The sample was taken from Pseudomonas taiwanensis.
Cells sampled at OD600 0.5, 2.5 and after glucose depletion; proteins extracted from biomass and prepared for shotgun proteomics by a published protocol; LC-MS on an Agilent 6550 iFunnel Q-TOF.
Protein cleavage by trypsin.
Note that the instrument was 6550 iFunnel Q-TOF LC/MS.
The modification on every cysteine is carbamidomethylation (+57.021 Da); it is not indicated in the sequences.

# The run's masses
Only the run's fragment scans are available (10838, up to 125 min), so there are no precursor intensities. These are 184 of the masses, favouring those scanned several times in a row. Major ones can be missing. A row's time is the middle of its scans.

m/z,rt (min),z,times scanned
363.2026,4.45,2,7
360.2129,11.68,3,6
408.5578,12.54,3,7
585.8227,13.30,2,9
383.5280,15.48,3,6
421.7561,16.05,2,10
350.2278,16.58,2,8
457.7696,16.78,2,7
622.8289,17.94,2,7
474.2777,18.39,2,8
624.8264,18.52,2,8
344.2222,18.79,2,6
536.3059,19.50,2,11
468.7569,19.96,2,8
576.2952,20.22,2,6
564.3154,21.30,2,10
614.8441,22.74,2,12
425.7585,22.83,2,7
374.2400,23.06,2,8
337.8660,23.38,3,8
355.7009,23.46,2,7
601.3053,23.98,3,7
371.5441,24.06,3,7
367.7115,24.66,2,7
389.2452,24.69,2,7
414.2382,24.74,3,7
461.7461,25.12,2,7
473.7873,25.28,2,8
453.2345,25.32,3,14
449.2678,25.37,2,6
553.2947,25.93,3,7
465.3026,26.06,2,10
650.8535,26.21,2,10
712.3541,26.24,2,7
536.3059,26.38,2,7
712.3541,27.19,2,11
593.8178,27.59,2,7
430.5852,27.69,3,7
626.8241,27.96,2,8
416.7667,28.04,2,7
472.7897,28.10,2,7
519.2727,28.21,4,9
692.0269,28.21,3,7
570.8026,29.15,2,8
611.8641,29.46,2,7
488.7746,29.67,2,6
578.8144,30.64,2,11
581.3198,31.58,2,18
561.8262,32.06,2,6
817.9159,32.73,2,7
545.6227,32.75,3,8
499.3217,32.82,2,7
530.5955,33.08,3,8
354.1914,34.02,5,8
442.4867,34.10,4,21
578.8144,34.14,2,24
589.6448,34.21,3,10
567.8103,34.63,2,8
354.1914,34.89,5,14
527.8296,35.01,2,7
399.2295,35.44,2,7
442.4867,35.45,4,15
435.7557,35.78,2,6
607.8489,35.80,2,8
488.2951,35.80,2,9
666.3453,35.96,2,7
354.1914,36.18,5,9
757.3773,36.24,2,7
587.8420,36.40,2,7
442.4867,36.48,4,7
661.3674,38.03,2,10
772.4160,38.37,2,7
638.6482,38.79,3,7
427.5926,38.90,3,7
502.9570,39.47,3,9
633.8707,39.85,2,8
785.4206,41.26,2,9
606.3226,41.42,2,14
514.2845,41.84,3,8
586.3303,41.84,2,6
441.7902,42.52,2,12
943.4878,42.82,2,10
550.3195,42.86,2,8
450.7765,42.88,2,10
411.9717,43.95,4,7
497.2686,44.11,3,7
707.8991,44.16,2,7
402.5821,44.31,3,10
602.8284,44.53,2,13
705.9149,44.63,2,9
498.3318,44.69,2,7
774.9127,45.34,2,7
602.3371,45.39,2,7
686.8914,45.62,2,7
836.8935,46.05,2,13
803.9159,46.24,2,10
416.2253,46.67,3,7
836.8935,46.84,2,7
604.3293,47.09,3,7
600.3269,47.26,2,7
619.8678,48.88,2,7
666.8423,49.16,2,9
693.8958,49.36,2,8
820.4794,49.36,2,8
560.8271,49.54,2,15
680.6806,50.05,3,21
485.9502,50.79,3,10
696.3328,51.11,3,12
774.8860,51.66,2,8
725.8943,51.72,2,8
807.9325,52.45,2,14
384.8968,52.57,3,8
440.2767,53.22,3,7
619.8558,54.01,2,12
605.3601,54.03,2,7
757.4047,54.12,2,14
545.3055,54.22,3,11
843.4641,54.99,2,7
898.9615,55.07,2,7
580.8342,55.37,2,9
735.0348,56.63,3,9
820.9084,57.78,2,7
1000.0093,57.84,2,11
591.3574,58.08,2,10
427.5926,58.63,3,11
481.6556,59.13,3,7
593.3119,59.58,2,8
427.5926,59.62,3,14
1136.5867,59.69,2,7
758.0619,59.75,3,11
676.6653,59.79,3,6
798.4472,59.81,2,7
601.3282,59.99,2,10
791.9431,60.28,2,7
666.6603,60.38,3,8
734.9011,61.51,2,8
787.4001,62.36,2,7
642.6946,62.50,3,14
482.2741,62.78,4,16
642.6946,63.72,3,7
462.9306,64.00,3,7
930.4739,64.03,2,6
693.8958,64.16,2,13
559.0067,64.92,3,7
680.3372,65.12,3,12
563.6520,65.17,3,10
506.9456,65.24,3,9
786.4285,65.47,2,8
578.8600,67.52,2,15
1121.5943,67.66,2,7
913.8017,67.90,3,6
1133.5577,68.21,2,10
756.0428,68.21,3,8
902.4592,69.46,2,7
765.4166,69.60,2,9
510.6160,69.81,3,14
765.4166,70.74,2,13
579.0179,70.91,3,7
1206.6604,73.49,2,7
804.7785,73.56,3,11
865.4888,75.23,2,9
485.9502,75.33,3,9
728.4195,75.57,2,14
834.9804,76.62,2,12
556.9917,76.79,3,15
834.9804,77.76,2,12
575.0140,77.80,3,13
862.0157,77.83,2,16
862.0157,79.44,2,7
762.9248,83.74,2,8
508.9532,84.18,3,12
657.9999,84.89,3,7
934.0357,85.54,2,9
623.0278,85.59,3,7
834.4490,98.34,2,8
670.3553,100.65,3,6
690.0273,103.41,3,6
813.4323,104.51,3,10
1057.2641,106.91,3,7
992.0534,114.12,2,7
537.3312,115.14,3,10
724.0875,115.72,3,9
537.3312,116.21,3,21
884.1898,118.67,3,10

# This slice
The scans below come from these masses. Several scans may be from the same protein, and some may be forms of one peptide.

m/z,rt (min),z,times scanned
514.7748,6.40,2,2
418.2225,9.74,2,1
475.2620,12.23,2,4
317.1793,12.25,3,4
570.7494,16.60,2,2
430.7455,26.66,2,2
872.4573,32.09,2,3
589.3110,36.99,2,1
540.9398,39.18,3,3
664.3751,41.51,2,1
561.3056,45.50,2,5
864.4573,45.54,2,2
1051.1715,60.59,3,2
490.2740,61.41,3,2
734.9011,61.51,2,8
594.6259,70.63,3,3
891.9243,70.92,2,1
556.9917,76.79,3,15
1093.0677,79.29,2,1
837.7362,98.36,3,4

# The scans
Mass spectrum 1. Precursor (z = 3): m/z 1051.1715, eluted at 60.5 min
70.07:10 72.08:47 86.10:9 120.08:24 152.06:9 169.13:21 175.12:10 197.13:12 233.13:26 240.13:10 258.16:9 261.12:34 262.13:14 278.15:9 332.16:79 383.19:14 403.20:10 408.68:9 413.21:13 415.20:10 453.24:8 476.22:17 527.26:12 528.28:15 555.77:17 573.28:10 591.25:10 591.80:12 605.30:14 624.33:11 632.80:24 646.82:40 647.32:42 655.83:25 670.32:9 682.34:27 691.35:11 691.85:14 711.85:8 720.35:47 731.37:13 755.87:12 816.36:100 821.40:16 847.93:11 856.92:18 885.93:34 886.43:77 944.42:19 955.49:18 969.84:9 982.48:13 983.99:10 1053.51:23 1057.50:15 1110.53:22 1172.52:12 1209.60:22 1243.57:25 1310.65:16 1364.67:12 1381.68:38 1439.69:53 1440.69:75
Annotation: 70.07 = imm. P, 72.08 = imm. V, 86.10 = imm. L/I, 120.08 = imm. F, 169.13 = PV-CO internal, 175.12 = y1, 197.13 = PV internal, 233.13 = PY-CO internal, 261.12 = PY internal, 332.16 = APY internal, 383.19 = PVAD internal, 403.20 = APYA internal, 408.68 = y6^2, 476.22 = y3, 527.26 = b11^2, 528.28 = PYAPV internal, 555.77 = b12^2, 591.25 = y4, 605.30 = b13^2, 624.33 = PVADLQ internal, 646.82 = b14-H2O^2, 647.32 = b14-NH3^2, 655.83 = b14^2, 682.34 = b15-H2O^2, 691.35 = b15^2, 691.85 = b15^2 M+1, 711.85 = y12-NH3^2, 720.35 = y12^2, 731.37 = b16-NH3^2, 755.87 = y13^2, 816.36 = y6, 821.40 = b17^2, 847.93 = b18-H2O^2, 856.92 = b18^2, 885.93 = y15^2, 944.42 = y7, 982.48 = b10, 1053.51 = b11, 1057.50 = y8, 1110.53 = b12, 1172.52 = y9, 1209.60 = b13, 1243.57 = y10, 1310.65 = b14, 1364.67 = b15-NH3, 1381.68 = b15, 1439.69 = y12, 1440.69 = y12 M+1
Suggested sequence: FGGLDHAVNAAGVTAPYAPVADLQPQDWDR, probability 99%
From: SDR family oxidoreductase (HU747_04175, A0ABR6V385)

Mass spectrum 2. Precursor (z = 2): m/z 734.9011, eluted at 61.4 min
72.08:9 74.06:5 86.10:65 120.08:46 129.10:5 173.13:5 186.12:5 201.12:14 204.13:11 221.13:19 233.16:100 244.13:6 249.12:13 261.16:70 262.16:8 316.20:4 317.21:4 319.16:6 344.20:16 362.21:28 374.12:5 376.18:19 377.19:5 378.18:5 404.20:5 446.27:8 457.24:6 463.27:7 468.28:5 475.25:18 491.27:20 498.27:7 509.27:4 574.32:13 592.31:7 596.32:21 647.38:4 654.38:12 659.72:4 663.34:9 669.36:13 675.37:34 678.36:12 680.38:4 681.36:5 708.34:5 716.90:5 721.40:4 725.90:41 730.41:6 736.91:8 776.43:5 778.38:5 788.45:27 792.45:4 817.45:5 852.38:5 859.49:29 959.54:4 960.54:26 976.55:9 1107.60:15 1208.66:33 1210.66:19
Annotation: 72.08 = imm. V, 74.06 = imm. T, 86.10 = imm. L/I, 120.08 = imm. F, 129.10 = y1-H2O, 186.12 = y2-H2O, 201.12 = TV internal, 204.13 = y2, 221.13 = FT-CO internal, 233.16 = a2, 249.12 = FT internal, 261.16 = b2, 319.16 = y3, 344.20 = b3-H2O, 362.21 = b3, 376.18 = y4, 457.24 = y5-H2O, 475.25 = y5, 491.27 = b4-H2O, 509.27 = b4, 574.32 = y6, 592.31 = b5-H2O, 596.32 = y12-NH3^2, 663.34 = b6-H2O, 669.36 = y13-H2O^2, 675.37 = y7, 678.36 = y13^2, 681.36 = b6, 725.90 = p-H2O^2, 776.43 = b7-H2O, 788.45 = y8, 859.49 = y9, 960.54 = y10, 976.55 = b9-H2O, 1107.60 = y11, 1208.66 = y12
Suggested sequence: IFTFTALTVVGDGK, probability 99%
From: Small ribosomal subunit protein uS5 (rpsE, A0A7L9GHU7)

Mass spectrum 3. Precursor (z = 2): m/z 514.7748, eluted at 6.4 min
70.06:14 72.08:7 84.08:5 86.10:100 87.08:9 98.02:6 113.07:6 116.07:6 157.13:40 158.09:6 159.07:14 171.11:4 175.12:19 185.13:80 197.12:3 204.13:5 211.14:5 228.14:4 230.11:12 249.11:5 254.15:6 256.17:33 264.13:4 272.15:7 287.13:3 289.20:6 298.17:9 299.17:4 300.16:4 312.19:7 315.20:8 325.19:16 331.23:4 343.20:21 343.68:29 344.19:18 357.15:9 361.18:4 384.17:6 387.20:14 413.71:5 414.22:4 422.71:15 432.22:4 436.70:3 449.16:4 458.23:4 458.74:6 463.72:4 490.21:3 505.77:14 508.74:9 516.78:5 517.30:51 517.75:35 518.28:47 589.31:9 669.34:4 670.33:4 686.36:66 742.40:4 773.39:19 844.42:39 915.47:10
Annotation: 70.06 = imm. P, 86.10 = imm. L/I, 158.09 = y1-NH3, 159.07 = AS internal, 175.12 = y1, 185.13 = b2, 230.11 = TQ internal, 256.17 = b3, 315.20 = a4, 325.19 = b4-H2O, 343.20 = b4, 343.68 = y6^2, 387.20 = y7^2, 413.71 = y8-H2O^2, 422.71 = y8^2, 458.23 = y9^2, 505.77 = p-H2O^2, 518.28 = y4, 589.31 = y5, 669.34 = y6-NH3, 686.36 = y6, 773.39 = y7, 844.42 = y8, 915.47 = y9
Suggested sequence: LAASPANTQR, probability 99%
From: SDR family oxidoreductase (HU747_04175, A0ABR6V385)

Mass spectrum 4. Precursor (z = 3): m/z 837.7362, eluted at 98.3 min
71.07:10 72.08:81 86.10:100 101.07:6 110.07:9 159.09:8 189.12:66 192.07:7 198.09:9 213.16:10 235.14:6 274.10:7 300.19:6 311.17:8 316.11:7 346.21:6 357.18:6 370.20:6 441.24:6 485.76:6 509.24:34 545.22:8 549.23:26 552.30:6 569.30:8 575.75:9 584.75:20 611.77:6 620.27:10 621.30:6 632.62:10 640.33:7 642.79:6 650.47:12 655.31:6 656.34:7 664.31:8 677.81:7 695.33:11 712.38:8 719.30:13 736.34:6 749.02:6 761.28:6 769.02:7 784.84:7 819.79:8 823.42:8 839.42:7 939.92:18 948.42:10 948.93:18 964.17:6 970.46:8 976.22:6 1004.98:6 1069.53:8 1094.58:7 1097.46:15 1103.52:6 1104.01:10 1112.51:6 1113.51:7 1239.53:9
Annotation: nothing assigned
Suggested sequence: no peptide assigned

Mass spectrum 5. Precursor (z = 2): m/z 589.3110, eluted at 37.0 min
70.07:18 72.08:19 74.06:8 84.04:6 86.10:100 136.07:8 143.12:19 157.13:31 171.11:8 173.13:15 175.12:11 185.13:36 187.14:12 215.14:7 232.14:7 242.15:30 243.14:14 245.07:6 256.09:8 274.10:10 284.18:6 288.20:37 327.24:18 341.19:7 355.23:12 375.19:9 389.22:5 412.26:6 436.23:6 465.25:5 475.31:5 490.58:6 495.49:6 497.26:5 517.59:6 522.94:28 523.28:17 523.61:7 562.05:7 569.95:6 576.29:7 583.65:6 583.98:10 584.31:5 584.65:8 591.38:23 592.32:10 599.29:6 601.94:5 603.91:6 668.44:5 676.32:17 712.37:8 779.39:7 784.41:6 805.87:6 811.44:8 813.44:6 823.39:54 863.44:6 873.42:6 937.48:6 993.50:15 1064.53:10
Annotation: 74.06 = imm. T, 86.10 = imm. L/I, 143.12 = GI-CO internal, 157.13 = a2, 171.11 = GI internal, 175.12 = y1, 185.13 = b2, 242.15 = b3, 256.09 = TDG-H2O internal, 274.10 = TDG internal, 288.20 = y2, 327.24 = a4, 355.23 = b4, 389.22 = AGIF internal, 497.26 = y9^2, 676.32 = y6, 823.39 = y7, 993.50 = y9, 1064.53 = y10
Suggested sequence: LAGIFTDGDLR, probability 99%
From: Arabinose 5-phosphate isomerase (ICN73_01605, A0A7L9GGI7)

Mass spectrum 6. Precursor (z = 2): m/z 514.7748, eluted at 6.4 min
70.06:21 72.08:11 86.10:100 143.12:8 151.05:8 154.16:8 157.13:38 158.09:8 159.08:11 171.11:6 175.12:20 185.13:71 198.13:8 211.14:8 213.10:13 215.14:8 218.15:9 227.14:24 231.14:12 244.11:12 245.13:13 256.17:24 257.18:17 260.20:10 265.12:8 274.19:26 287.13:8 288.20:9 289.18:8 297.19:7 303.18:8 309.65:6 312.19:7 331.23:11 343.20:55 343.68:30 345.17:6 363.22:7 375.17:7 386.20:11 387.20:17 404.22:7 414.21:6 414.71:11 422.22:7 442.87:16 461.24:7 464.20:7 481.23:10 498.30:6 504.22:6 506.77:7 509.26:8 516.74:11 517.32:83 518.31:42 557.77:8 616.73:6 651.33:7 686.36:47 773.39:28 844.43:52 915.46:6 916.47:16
The same precursor as scan 3 and at about the same time. Shared peaks include that scan's b3, y1, y6, y6^2, y7, y7^2, y8 and y9.
Annotation: 70.06 = imm. P, 86.10 = imm. L/I, 157.13 = a2, 158.09 = y1-NH3, 159.08 = AS internal, 175.12 = y1, 185.13 = b2, 256.17 = b3, 303.18 = y2, 343.68 = y6^2, 387.20 = y7^2, 404.22 = y3, 414.21 = y8-NH3^2, 686.36 = y6, 773.39 = y7, 844.43 = y8, 915.46 = y9
Suggested sequence: LAASPANTQR, probability 99%
From: SDR family oxidoreductase (HU747_04175, A0ABR6V385)

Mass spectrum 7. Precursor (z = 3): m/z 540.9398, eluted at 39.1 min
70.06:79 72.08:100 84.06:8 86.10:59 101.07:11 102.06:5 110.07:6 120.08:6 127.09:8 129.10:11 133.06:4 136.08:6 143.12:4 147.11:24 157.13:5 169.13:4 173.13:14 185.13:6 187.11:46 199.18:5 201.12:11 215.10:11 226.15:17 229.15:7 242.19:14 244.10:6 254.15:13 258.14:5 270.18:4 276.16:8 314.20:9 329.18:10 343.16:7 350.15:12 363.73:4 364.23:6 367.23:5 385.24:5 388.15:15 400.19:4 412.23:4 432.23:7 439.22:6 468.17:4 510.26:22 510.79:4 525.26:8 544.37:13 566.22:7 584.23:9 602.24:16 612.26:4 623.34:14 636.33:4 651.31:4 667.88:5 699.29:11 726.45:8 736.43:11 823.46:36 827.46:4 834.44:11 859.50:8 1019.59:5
Annotation: 70.06 = imm. P, 72.08 = imm. V, 86.10 = imm. L/I, 101.07 = imm. Q, 102.06 = imm. E, 129.10 = y1-H2O, 136.08 = imm. Y, 147.11 = y1, 157.13 = IA-CO internal, 173.13 = SL-CO internal, 185.13 = IA internal, 187.11 = a2, 201.12 = SL internal, 215.10 = b2, 258.14 = y2-H2O, 276.16 = y2, 343.16 = b3, 388.15 = QGSD internal, 400.19 = b4, 412.23 = y7^2, 439.22 = y3, 510.26 = y4, 584.23 = b6-H2O, 602.24 = b6, 623.34 = y5, 699.29 = b7, 736.43 = y6, 823.46 = y7, 1019.59 = y9
Suggested sequence: DVQGSDPVSLIAYEK, probability 99%
From: Large ribosomal subunit protein uL4 (rplD, A0A7L9GHW8)

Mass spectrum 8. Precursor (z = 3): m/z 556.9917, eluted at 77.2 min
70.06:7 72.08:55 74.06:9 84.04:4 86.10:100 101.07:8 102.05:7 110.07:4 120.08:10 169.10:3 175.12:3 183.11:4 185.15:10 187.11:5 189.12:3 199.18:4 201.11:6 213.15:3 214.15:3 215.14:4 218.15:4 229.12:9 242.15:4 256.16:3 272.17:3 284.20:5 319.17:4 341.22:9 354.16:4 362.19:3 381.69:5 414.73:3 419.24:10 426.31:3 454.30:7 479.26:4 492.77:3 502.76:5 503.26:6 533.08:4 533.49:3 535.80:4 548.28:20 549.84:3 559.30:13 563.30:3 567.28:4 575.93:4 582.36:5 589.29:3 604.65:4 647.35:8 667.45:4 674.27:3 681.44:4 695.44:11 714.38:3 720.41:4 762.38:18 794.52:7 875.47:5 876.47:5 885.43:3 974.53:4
Annotation: 70.06 = imm. P, 72.08 = imm. V, 84.04 = imm. E-H2O, 86.10 = imm. L/I, 101.07 = imm. Q, 102.05 = imm. E, 120.08 = imm. F, 175.12 = y1, 272.17 = y2, 284.20 = IIG internal, 341.22 = b3, 381.69 = y6^2, 419.24 = y3, 426.31 = a4, 454.30 = b4, 479.26 = y8-NH3^2, 548.28 = y4, 647.35 = y5, 667.45 = a7, 695.44 = b7, 762.38 = y6, 794.52 = b8, 875.47 = y7, 974.53 = y8
Suggested sequence: IVQIIGAVIDVEFPR, probability 99%
From: ATP synthase subunit beta (atpD, A0ABR6V699)

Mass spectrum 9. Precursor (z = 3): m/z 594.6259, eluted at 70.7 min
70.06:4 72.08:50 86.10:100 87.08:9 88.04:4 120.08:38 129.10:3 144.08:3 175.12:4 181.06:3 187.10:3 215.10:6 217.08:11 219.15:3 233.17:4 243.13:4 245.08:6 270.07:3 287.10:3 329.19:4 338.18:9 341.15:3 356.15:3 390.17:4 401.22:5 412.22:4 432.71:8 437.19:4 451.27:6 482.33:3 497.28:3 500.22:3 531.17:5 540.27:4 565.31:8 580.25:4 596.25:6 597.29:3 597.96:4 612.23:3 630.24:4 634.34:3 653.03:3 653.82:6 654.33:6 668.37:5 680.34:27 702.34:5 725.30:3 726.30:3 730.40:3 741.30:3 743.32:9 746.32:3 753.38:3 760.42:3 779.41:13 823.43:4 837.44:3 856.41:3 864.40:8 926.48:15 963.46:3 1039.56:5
Annotation: 72.08 = imm. V, 86.10 = imm. L/I, 88.04 = a1, 120.08 = imm. F, 175.12 = y1, 215.10 = DV internal, 217.08 = a2, 245.08 = b2, 287.10 = GND internal, 338.18 = y2, 451.27 = y3, 531.17 = b5, 565.31 = y4, 612.23 = b6-H2O, 630.24 = b6, 680.34 = y5, 725.30 = b7-H2O, 726.30 = b7-NH3, 743.32 = b7, 779.41 = y6, 856.41 = b8, 926.48 = y7, 1039.56 = y8
Suggested sequence: DEGNDVLLFVDNIYR, probability 99%
From: ATP synthase subunit beta (atpD, A0ABR6V699)

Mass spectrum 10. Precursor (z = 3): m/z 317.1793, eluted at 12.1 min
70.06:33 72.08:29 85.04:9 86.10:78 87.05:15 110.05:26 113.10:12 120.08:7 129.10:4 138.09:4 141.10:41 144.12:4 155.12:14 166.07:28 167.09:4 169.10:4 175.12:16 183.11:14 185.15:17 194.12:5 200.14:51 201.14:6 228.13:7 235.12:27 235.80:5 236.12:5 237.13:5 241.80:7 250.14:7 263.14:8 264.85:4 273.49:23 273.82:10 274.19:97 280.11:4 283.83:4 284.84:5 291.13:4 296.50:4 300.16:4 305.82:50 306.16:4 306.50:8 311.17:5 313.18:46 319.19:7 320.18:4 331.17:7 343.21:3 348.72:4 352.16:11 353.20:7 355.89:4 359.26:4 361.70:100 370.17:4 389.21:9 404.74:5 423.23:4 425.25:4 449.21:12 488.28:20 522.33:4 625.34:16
Annotation: 70.06 = imm. P, 72.08 = imm. V, 86.10 = imm. L/I, 87.05 = a1, 175.12 = y1, 200.14 = a2, 228.13 = b2, 235.12 = PH internal, 274.19 = y2, 311.17 = p-H2O^3, 313.18 = y5^2, 352.16 = HVD internal, 361.70 = y6^2, 389.21 = y3, 449.21 = PHVD internal, 488.28 = y4, 625.34 = y5
Suggested sequence: NLPHVDVR, probability 90%
From: Large ribosomal subunit protein uL4 (rplD, A0A7L9GHW8)

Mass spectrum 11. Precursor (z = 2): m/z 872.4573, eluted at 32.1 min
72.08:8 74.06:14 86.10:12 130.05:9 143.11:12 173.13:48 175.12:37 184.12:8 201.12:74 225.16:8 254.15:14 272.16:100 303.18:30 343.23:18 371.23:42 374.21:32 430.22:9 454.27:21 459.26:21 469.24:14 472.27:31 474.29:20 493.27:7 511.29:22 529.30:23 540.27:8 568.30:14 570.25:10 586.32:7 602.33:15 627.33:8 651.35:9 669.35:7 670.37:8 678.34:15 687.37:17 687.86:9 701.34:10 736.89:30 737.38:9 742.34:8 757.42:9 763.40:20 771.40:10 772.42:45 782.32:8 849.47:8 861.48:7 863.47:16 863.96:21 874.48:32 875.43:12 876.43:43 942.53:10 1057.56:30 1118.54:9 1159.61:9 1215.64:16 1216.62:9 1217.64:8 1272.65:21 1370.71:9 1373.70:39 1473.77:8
Annotation: 72.08 = imm. V, 74.06 = a1, 86.10 = imm. L/I, 173.13 = a2, 175.12 = y1, 201.12 = b2, 254.15 = b3-H2O, 272.16 = b3, 303.18 = y2, 343.23 = a4, 371.23 = b4, 374.21 = y3, 454.27 = b5-H2O, 472.27 = b5, 511.29 = b6-H2O, 529.30 = b6, 568.30 = b7-H2O, 586.32 = b7, 669.35 = b8-H2O, 678.34 = y14-H2O^2, 687.37 = b8, 736.89 = y15^2, 763.40 = y16-H2O^2, 772.42 = y7, 863.47 = p-H2O^2, 863.96 = p-NH3^2, 942.53 = y9, 1057.56 = y10, 1215.64 = y12, 1272.65 = y13, 1370.71 = b15, 1373.70 = y14
Suggested sequence: TVAVTGGTN[Deamidated]GIGLEVAQR, probability 99%
From: SDR family oxidoreductase (HU747_04175, A0ABR6V385)

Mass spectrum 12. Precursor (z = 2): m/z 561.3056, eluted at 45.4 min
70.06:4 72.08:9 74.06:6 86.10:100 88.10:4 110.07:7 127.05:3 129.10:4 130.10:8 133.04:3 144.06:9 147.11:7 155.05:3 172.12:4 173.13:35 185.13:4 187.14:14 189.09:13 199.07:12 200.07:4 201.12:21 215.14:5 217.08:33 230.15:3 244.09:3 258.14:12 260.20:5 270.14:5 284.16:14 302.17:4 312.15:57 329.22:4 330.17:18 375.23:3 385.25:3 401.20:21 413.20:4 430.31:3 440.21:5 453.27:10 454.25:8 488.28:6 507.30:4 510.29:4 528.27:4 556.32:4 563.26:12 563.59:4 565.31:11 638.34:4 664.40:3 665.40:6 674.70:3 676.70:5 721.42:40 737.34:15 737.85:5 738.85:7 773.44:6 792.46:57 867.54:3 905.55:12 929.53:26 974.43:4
Annotation: 74.06 = imm. T, 86.10 = imm. L/I, 129.10 = y1-H2O, 147.11 = y1, 185.13 = IA internal, 187.14 = TI-CO internal, 189.09 = a2, 199.07 = b2-H2O, 215.14 = TI internal, 217.08 = b2, 258.14 = SGI internal, 260.20 = y2, 302.17 = a3, 312.15 = b3-H2O, 330.17 = b3, 401.20 = b4, 430.31 = y4, 440.21 = b5-H2O, 453.27 = y9^2, 664.40 = y6, 721.42 = y7, 792.46 = y8, 905.55 = y9
Suggested sequence: DTIAGFSGILK, probability 90%
From: ATP synthase subunit beta (atpD, A0ABR6V699)

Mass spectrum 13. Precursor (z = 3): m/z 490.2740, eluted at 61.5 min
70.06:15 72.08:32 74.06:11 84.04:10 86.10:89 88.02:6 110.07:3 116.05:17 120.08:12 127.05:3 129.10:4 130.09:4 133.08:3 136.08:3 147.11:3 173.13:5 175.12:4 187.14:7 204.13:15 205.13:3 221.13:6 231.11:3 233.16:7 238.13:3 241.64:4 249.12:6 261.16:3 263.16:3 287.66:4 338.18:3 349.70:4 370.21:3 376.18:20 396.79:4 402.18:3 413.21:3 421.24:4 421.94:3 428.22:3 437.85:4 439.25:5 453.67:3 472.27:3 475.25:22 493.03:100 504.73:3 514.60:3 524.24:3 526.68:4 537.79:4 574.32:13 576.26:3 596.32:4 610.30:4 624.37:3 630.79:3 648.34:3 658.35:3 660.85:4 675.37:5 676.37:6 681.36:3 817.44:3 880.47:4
Same neutral mass as scan 2, in a different charge state and at about the same time. Recurring here: scan 2's b2, b6, y2, y4, y5, y6 and y7.
Annotation: 72.08 = imm. V, 74.06 = y1^2, 86.10 = imm. L/I, 120.08 = imm. F, 129.10 = y1-H2O, 130.09 = y1-NH3, 147.11 = y1, 204.13 = y2, 221.13 = FT-CO internal, 231.11 = FT-H2O internal, 233.16 = a2, 238.13 = y5^2, 249.12 = FT internal, 261.16 = b2, 287.66 = y6^2, 338.18 = y7^2, 376.18 = y4, 421.24 = y9-H2O^2, 475.25 = y5, 574.32 = y6, 596.32 = y12-NH3^2, 658.35 = y7-NH3, 675.37 = y7, 681.36 = b6
Suggested sequence: IFTFTALTVVGDGK, probability 90%
From: Small ribosomal subunit protein uS5 (rpsE, A0A7L9GHU7)

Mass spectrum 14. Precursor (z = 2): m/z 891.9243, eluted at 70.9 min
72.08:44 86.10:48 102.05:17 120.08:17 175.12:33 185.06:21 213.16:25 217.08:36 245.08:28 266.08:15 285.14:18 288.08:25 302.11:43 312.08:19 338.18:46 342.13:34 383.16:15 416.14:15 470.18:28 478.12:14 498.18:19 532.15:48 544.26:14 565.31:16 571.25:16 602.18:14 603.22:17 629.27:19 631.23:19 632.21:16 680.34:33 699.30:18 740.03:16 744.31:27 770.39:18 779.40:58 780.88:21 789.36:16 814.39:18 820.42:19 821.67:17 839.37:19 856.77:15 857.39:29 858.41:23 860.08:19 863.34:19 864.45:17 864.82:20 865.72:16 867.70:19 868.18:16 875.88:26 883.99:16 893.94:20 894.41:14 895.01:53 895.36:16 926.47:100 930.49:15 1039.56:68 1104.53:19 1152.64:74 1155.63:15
Relative to scan 9, this peptide measures about 0.98 Da heavier. Shared peaks include that scan's b2, y1, y2, y4, y5, y6, y7 and y8. Moved by the same mass: that scan's b5 to 532.15, b7 to 744.31, b8 to 857.39.
Annotation: 72.08 = imm. V, 86.10 = imm. L/I, 102.05 = imm. E, 120.08 = imm. F, 175.12 = y1, 217.08 = a2, 245.08 = b2, 288.08 = GN[Deamidated]D internal, 338.18 = y2, 532.15 = b5, 565.31 = y4, 680.34 = y5, 744.31 = b7, 779.40 = y6, 839.37 = b8-H2O, 857.39 = b8, 926.47 = y7, 1039.56 = y8, 1152.64 = y9
Suggested sequence: DEGN[Deamidated]DVLLFVDNIYR, probability 90%
From: ATP synthase subunit beta (atpD, A0ABR6V699)

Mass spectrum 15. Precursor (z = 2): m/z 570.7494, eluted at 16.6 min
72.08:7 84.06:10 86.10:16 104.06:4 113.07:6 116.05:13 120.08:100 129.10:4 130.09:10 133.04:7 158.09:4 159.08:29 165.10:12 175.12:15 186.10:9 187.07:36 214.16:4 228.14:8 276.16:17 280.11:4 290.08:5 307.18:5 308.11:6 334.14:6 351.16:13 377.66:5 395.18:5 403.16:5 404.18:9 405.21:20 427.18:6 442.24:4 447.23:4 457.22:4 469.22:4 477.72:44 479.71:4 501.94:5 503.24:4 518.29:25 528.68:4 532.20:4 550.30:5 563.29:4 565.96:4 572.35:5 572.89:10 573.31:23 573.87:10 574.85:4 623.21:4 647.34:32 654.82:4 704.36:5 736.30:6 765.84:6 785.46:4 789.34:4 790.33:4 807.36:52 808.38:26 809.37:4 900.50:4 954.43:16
Annotation: 86.10 = imm. L/I, 120.08 = imm. F, 133.04 = imm. C(cam), 158.09 = y1-NH3, 159.08 = a2, 175.12 = y1, 187.07 = b2, 276.16 = y2, 290.08 = CE internal, 334.14 = b3, 395.18 = y6-H2O^2, 403.16 = CEI internal, 404.18 = y6^2, 405.21 = y3, 477.72 = y7^2, 518.29 = y4, 623.21 = b5, 647.34 = y5, 736.30 = b6, 789.34 = y6-H2O, 790.33 = y6-NH3, 807.36 = y6, 954.43 = y7
Suggested sequence: DAFCEIETR, probability 99%
From: SDR family oxidoreductase (HU747_04175, A0ABR6V385)

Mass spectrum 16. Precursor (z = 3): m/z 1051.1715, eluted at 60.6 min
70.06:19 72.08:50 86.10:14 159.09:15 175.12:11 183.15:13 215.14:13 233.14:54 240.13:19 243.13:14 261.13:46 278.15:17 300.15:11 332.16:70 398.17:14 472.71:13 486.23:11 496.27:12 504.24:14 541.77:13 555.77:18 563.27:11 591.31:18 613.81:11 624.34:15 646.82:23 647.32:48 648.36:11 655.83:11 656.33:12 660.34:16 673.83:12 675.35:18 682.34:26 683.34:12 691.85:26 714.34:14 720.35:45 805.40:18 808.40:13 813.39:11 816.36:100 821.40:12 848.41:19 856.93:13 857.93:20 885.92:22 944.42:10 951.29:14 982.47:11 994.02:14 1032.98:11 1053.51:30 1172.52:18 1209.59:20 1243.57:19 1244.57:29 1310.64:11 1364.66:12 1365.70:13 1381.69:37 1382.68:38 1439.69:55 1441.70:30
Same precursor as scan 1 and at about the same time. Recurring here: scan 1's y1, y6, y7, y9, y10, y12, y12^2 and y15^2.
Annotation: 70.06 = imm. P, 72.08 = imm. V, 86.10 = imm. L/I, 159.09 = imm. W, 175.12 = y1, 300.15 = ADL internal, 332.16 = APY internal, 472.71 = y7^2, 496.27 = PVADL internal, 555.77 = b12^2, 624.34 = PVADLQ internal, 646.82 = b14-H2O^2, 647.32 = b14-NH3^2, 655.83 = b14^2, 656.33 = b14^2 M+1, 682.34 = b15-H2O^2, 720.35 = y12^2, 816.36 = y6, 821.40 = b17^2, 848.41 = b18-NH3^2, 856.93 = b18^2, 885.92 = y15^2, 944.42 = y7, 982.47 = b10, 1053.51 = b11, 1172.52 = y9, 1209.59 = b13, 1243.57 = y10, 1310.64 = b14, 1364.66 = b15-NH3, 1381.69 = b15, 1382.68 = b15 M+1, 1439.69 = y12
Suggested sequence: FGGLDHAVNAAGVTAPYAPVADLQPQDWDR, probability 90%
From: SDR family oxidoreductase (HU747_04175, A0ABR6V385)

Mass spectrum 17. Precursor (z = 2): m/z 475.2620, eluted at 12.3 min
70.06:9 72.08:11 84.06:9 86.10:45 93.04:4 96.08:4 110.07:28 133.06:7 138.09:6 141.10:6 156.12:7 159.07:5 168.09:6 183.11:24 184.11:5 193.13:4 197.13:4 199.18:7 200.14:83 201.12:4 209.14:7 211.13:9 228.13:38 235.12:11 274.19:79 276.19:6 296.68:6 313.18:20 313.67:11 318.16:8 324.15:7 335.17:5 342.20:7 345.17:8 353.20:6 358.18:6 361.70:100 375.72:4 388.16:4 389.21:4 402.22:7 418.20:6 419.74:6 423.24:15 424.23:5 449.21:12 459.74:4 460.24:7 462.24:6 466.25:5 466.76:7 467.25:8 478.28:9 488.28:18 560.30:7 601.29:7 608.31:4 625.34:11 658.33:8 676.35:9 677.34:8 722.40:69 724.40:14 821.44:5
The same neutral mass as scan 10, in a different charge state and at about the same time. Shared peaks include that scan's b2, y2, y3, y4, y5, y5^2 and y6^2.
Annotation: 70.06 = imm. P, 72.08 = imm. V, 86.10 = imm. L/I, 110.07 = imm. H, 200.14 = a2, 228.13 = b2, 235.12 = PH internal, 274.19 = y2, 313.18 = y5^2, 361.70 = y6^2, 389.21 = y3, 449.21 = PHVD internal, 462.24 = b4, 466.25 = p-H2O^2, 466.76 = p-NH3^2, 488.28 = y4, 608.31 = y5-NH3, 625.34 = y5, 658.33 = b6-H2O, 676.35 = b6, 722.40 = y6
Suggested sequence: NLPHVDVR, probability 99%
From: Large ribosomal subunit protein uL4 (rplD, A0A7L9GHW8)

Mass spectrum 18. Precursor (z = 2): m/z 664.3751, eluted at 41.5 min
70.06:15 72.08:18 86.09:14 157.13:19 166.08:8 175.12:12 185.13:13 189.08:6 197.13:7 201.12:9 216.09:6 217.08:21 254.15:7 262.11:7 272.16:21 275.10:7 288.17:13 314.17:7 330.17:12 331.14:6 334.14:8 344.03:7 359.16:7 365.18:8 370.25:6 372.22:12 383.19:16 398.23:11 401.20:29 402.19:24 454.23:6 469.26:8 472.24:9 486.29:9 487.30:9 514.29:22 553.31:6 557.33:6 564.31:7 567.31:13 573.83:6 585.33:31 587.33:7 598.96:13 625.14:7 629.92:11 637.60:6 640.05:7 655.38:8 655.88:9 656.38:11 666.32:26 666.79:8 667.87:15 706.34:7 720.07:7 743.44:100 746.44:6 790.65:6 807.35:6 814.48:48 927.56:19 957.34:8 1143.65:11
Annotation: 70.06 = imm. P, 86.09 = imm. L/I, 157.13 = a2, 175.12 = y1, 185.13 = b2, 201.12 = LS internal, 254.15 = b3-H2O, 272.16 = b3, 330.17 = LSE internal, 372.22 = y7^2, 383.19 = b4-H2O, 401.20 = b4, 486.29 = a5, 514.29 = b5, 557.33 = a6, 567.31 = b6-H2O, 585.33 = b6, 655.38 = p-H2O^2, 655.88 = p-H2O^2 M+1, 656.38 = p-H2O^2 M+2, 743.44 = y7, 814.48 = y8, 927.56 = y9, 1143.65 = y11
Suggested sequence: ALSELAPSSLALR, probability 99%
From: NAD(P)H-dependent oxidoreductase (HU747_23935, A0ABR6VDL9)

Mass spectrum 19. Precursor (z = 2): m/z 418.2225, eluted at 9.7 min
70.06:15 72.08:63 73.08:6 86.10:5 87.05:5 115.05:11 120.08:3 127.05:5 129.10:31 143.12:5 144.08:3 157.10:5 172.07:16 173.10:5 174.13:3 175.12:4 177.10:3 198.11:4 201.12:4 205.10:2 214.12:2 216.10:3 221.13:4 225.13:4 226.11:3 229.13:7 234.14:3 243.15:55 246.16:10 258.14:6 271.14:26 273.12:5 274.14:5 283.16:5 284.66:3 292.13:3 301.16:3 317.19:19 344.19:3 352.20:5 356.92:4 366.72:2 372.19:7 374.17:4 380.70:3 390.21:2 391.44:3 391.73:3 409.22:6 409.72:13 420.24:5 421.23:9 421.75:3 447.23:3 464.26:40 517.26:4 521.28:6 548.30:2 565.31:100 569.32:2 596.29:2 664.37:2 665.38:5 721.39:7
Annotation: 72.08 = imm. V, 73.08 = imm. V M+1, 87.05 = a2, 115.05 = b2, 120.08 = imm. F, 129.10 = GV-CO internal, 144.08 = a3, 157.10 = GV internal, 172.07 = b3, 175.12 = y1, 201.12 = VT internal, 214.12 = GGV internal, 229.13 = y2-NH3, 243.15 = a4, 246.16 = y2, 258.14 = GVT internal, 271.14 = b4, 283.16 = y5^2, 317.19 = y3, 344.19 = a5, 352.20 = y7-H2O^2, 372.19 = b5, 380.70 = y8-H2O^2, 409.22 = p-H2O^2, 447.23 = y4-NH3, 464.26 = y4, 565.31 = y5, 664.37 = y6, 721.39 = y7
Suggested sequence: GGGVTFAAR, probability 99%
From: Large ribosomal subunit protein uL4 (rplD, A0A7L9GHW8)

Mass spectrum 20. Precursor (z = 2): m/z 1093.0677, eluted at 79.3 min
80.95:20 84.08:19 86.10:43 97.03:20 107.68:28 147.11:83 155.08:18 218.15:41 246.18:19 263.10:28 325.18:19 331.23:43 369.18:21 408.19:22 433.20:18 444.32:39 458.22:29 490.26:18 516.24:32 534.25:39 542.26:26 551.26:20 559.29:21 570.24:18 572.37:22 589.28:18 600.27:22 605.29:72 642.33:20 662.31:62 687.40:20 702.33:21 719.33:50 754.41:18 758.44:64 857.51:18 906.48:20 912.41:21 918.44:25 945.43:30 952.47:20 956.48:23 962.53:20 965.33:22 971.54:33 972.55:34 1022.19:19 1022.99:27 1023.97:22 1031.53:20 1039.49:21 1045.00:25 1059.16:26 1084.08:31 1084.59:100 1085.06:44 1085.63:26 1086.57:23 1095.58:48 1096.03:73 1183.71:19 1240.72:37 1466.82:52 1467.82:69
Annotation: 84.08 = imm. K-NH3, 86.10 = imm. L/I, 147.11 = y1, 155.08 = GP internal, 218.15 = y2, 263.10 = b2, 331.23 = y3, 433.20 = b4, 444.32 = y4, 516.24 = b5-H2O, 534.25 = b5, 572.37 = y5, 605.29 = b6, 662.31 = b7, 687.40 = y6, 719.33 = b8, 758.44 = y7, 857.51 = y8, 945.43 = b10, 971.54 = y9, 972.55 = y9 M+1, 1084.08 = p-H2O^2, 1183.71 = y11, 1240.72 = y12, 1466.82 = y14, 1467.82 = y14 M+1
Suggested sequence: FDLGTAGGPEGVLNVADQLIAK, probability 99%
From: Thiol:disulfide interchange protein (HU747_10945, A0ABR6V6Q7)

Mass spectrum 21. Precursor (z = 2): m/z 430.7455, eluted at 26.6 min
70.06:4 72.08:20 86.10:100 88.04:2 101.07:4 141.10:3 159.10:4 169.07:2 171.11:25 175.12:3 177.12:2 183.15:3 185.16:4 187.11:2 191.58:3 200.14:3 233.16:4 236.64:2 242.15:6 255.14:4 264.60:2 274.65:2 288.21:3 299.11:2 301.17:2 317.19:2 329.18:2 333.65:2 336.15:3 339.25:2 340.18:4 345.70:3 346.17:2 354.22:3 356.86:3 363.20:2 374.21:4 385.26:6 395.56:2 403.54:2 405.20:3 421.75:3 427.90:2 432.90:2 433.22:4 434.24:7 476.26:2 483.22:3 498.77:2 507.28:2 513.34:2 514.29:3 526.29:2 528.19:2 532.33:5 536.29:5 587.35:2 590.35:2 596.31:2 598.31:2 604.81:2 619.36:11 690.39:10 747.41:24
Annotation: 70.06 = imm. P, 86.10 = imm. L/I, 171.11 = b2, 175.12 = y1, 242.15 = b3, 255.14 = y2-NH3, 301.17 = y5-H2O^2, 329.18 = b4, 345.70 = y6^2, 374.21 = y7^2, 385.26 = y3, 421.75 = p-H2O^2, 532.33 = y4, 619.36 = y5, 690.39 = y6, 747.41 = y7
Suggested sequence: IGASFLPR, probability 90%
From: Ketoacyl-ACP synthase III (HU747_17460, A0ABR6VA42)

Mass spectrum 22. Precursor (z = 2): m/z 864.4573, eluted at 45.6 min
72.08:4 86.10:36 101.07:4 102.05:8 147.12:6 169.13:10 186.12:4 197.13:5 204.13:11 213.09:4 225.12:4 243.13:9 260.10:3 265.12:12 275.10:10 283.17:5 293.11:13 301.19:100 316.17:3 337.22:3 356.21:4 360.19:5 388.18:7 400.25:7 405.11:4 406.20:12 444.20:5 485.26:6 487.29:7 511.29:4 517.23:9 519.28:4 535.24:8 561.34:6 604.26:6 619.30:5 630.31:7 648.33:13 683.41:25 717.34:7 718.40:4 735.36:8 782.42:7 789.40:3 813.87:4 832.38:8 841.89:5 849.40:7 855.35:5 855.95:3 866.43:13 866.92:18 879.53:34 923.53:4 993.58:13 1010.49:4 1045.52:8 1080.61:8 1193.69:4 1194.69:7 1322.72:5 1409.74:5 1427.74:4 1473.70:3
Annotation: 72.08 = imm. V, 86.10 = imm. L/I, 102.05 = a1, 147.12 = y1, 169.13 = PV-CO internal, 186.12 = y2-H2O, 197.13 = PV internal, 204.13 = y2, 243.13 = IE internal, 265.12 = a2, 275.10 = b2-H2O, 293.11 = b2, 301.19 = y3, 388.18 = b3-H2O, 400.25 = y4, 406.20 = b3, 487.29 = y5, 517.23 = b4-H2O, 535.24 = b4, 630.31 = b5-H2O, 648.33 = b5, 683.41 = y7, 717.34 = b6-H2O, 718.40 = y14^2, 735.36 = b6, 832.38 = b7-NH3, 849.40 = b7, 855.95 = p-NH3^2, 879.53 = y9, 993.58 = y10, 1045.52 = b9, 1080.61 = y11, 1193.69 = y12, 1322.72 = y13, 1409.74 = b13-H2O, 1427.74 = b13
Suggested sequence: EYIELSNPVPVSVPGK, probability 99%
From: Thiol:disulfide interchange protein (HU747_10945, A0ABR6V6Q7)

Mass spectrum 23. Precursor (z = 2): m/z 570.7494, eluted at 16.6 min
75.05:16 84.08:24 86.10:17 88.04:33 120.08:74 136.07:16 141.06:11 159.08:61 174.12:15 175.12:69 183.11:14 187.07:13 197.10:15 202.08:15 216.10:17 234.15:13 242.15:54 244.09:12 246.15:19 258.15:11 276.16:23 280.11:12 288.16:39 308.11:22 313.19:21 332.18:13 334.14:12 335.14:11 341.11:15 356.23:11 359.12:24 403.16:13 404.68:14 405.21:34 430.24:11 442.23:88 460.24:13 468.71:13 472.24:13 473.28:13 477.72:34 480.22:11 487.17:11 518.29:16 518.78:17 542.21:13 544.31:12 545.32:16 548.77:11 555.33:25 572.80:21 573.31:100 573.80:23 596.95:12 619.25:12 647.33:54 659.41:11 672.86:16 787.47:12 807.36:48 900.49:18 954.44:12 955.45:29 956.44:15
The same precursor as scan 15 and at about the same time. The peaks in common include that scan's y1, y2, y3, y4, y5, y6, y7 and y7^2.
Annotation: 86.10 = imm. L/I, 88.04 = a1, 120.08 = imm. F, 159.08 = a2, 175.12 = y1, 187.07 = b2, 276.16 = y2, 334.14 = b3, 405.21 = y3, 477.72 = y7^2, 518.29 = y4, 647.33 = y5, 807.36 = y6, 954.44 = y7
Suggested sequence: DAFCEIETR, probability 99%
From: SDR family oxidoreductase (HU747_04175, A0ABR6V385)

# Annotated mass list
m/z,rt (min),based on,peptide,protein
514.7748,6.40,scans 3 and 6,LAASPANTQR,SDR family oxidoreductase (A0ABR6V385)
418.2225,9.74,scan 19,GGGVTFAAR,rplD
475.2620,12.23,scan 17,NLPHVDVR,rplD
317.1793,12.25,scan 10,NLPHVDVR,rplD
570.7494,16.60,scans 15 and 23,DAFCEIETR,SDR family oxidoreductase (A0ABR6V385)
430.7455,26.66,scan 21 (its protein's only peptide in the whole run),IGASFLPR,Ketoacyl-ACP synthase III (A0ABR6VA42) (rests on one peptide)
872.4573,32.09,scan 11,TVAVTGGTN[Deamidated]GIGLEVAQR,SDR family oxidoreductase (A0ABR6V385)
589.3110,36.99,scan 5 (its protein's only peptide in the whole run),LAGIFTDGDLR,Arabinose 5-phosphate isomerase (A0A7L9GGI7) (rests on one peptide)
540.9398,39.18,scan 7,DVQGSDPVSLIAYEK,rplD
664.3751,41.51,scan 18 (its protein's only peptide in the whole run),ALSELAPSSLALR,NAD(P)H-dependent oxidoreductase (A0ABR6VDL9) (rests on one peptide)
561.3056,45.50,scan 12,DTIAGFSGILK,atpD
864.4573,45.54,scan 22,EYIELSNPVPVSVPGK,Thiol:disulfide interchange protein (A0ABR6V6Q7)
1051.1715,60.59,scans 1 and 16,FGGLDHAVNAAGVTAPYAPVADLQPQDWDR,SDR family oxidoreductase (A0ABR6V385)
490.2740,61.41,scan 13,IFTFTALTVVGDGK,rpsE
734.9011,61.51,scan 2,IFTFTALTVVGDGK,rpsE
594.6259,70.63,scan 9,DEGNDVLLFVDNIYR,atpD
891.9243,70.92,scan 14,DEGN[Deamidated]DVLLFVDNIYR,atpD
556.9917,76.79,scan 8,IVQIIGAVIDVEFPR,atpD
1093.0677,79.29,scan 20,FDLGTAGGPEGVLNVADQLIAK,Thiol:disulfide interchange protein (A0ABR6V6Q7)
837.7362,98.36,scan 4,no label,-

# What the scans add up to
- Scans 1, 3, 6, 11, 15, 16 and 23: 4 peptides of SDR family oxidoreductase (HU747_04175, A0ABR6V385). These scans cover residues 7-24, 68-106 and 200-209 of its 257 residues.
- Scans 7, 10, 17 and 19: 3 peptides of Large ribosomal subunit protein uL4 (rplD, A0A7L9GHW8). These scans cover residues 79-87 and 162-184 of its 200 residues.
- Scans 8, 9, 12 and 14: 3 peptides of ATP synthase subunit beta (atpD, A0ABR6V699). These scans cover residues 6-20, 231-245 and 421-431 of its 458 residues.
- Scans 20 and 22: 2 peptides of Thiol:disulfide interchange protein (HU747_10945, A0ABR6V6Q7). These scans cover residues 31-46 and 184-205 of its 210 residues.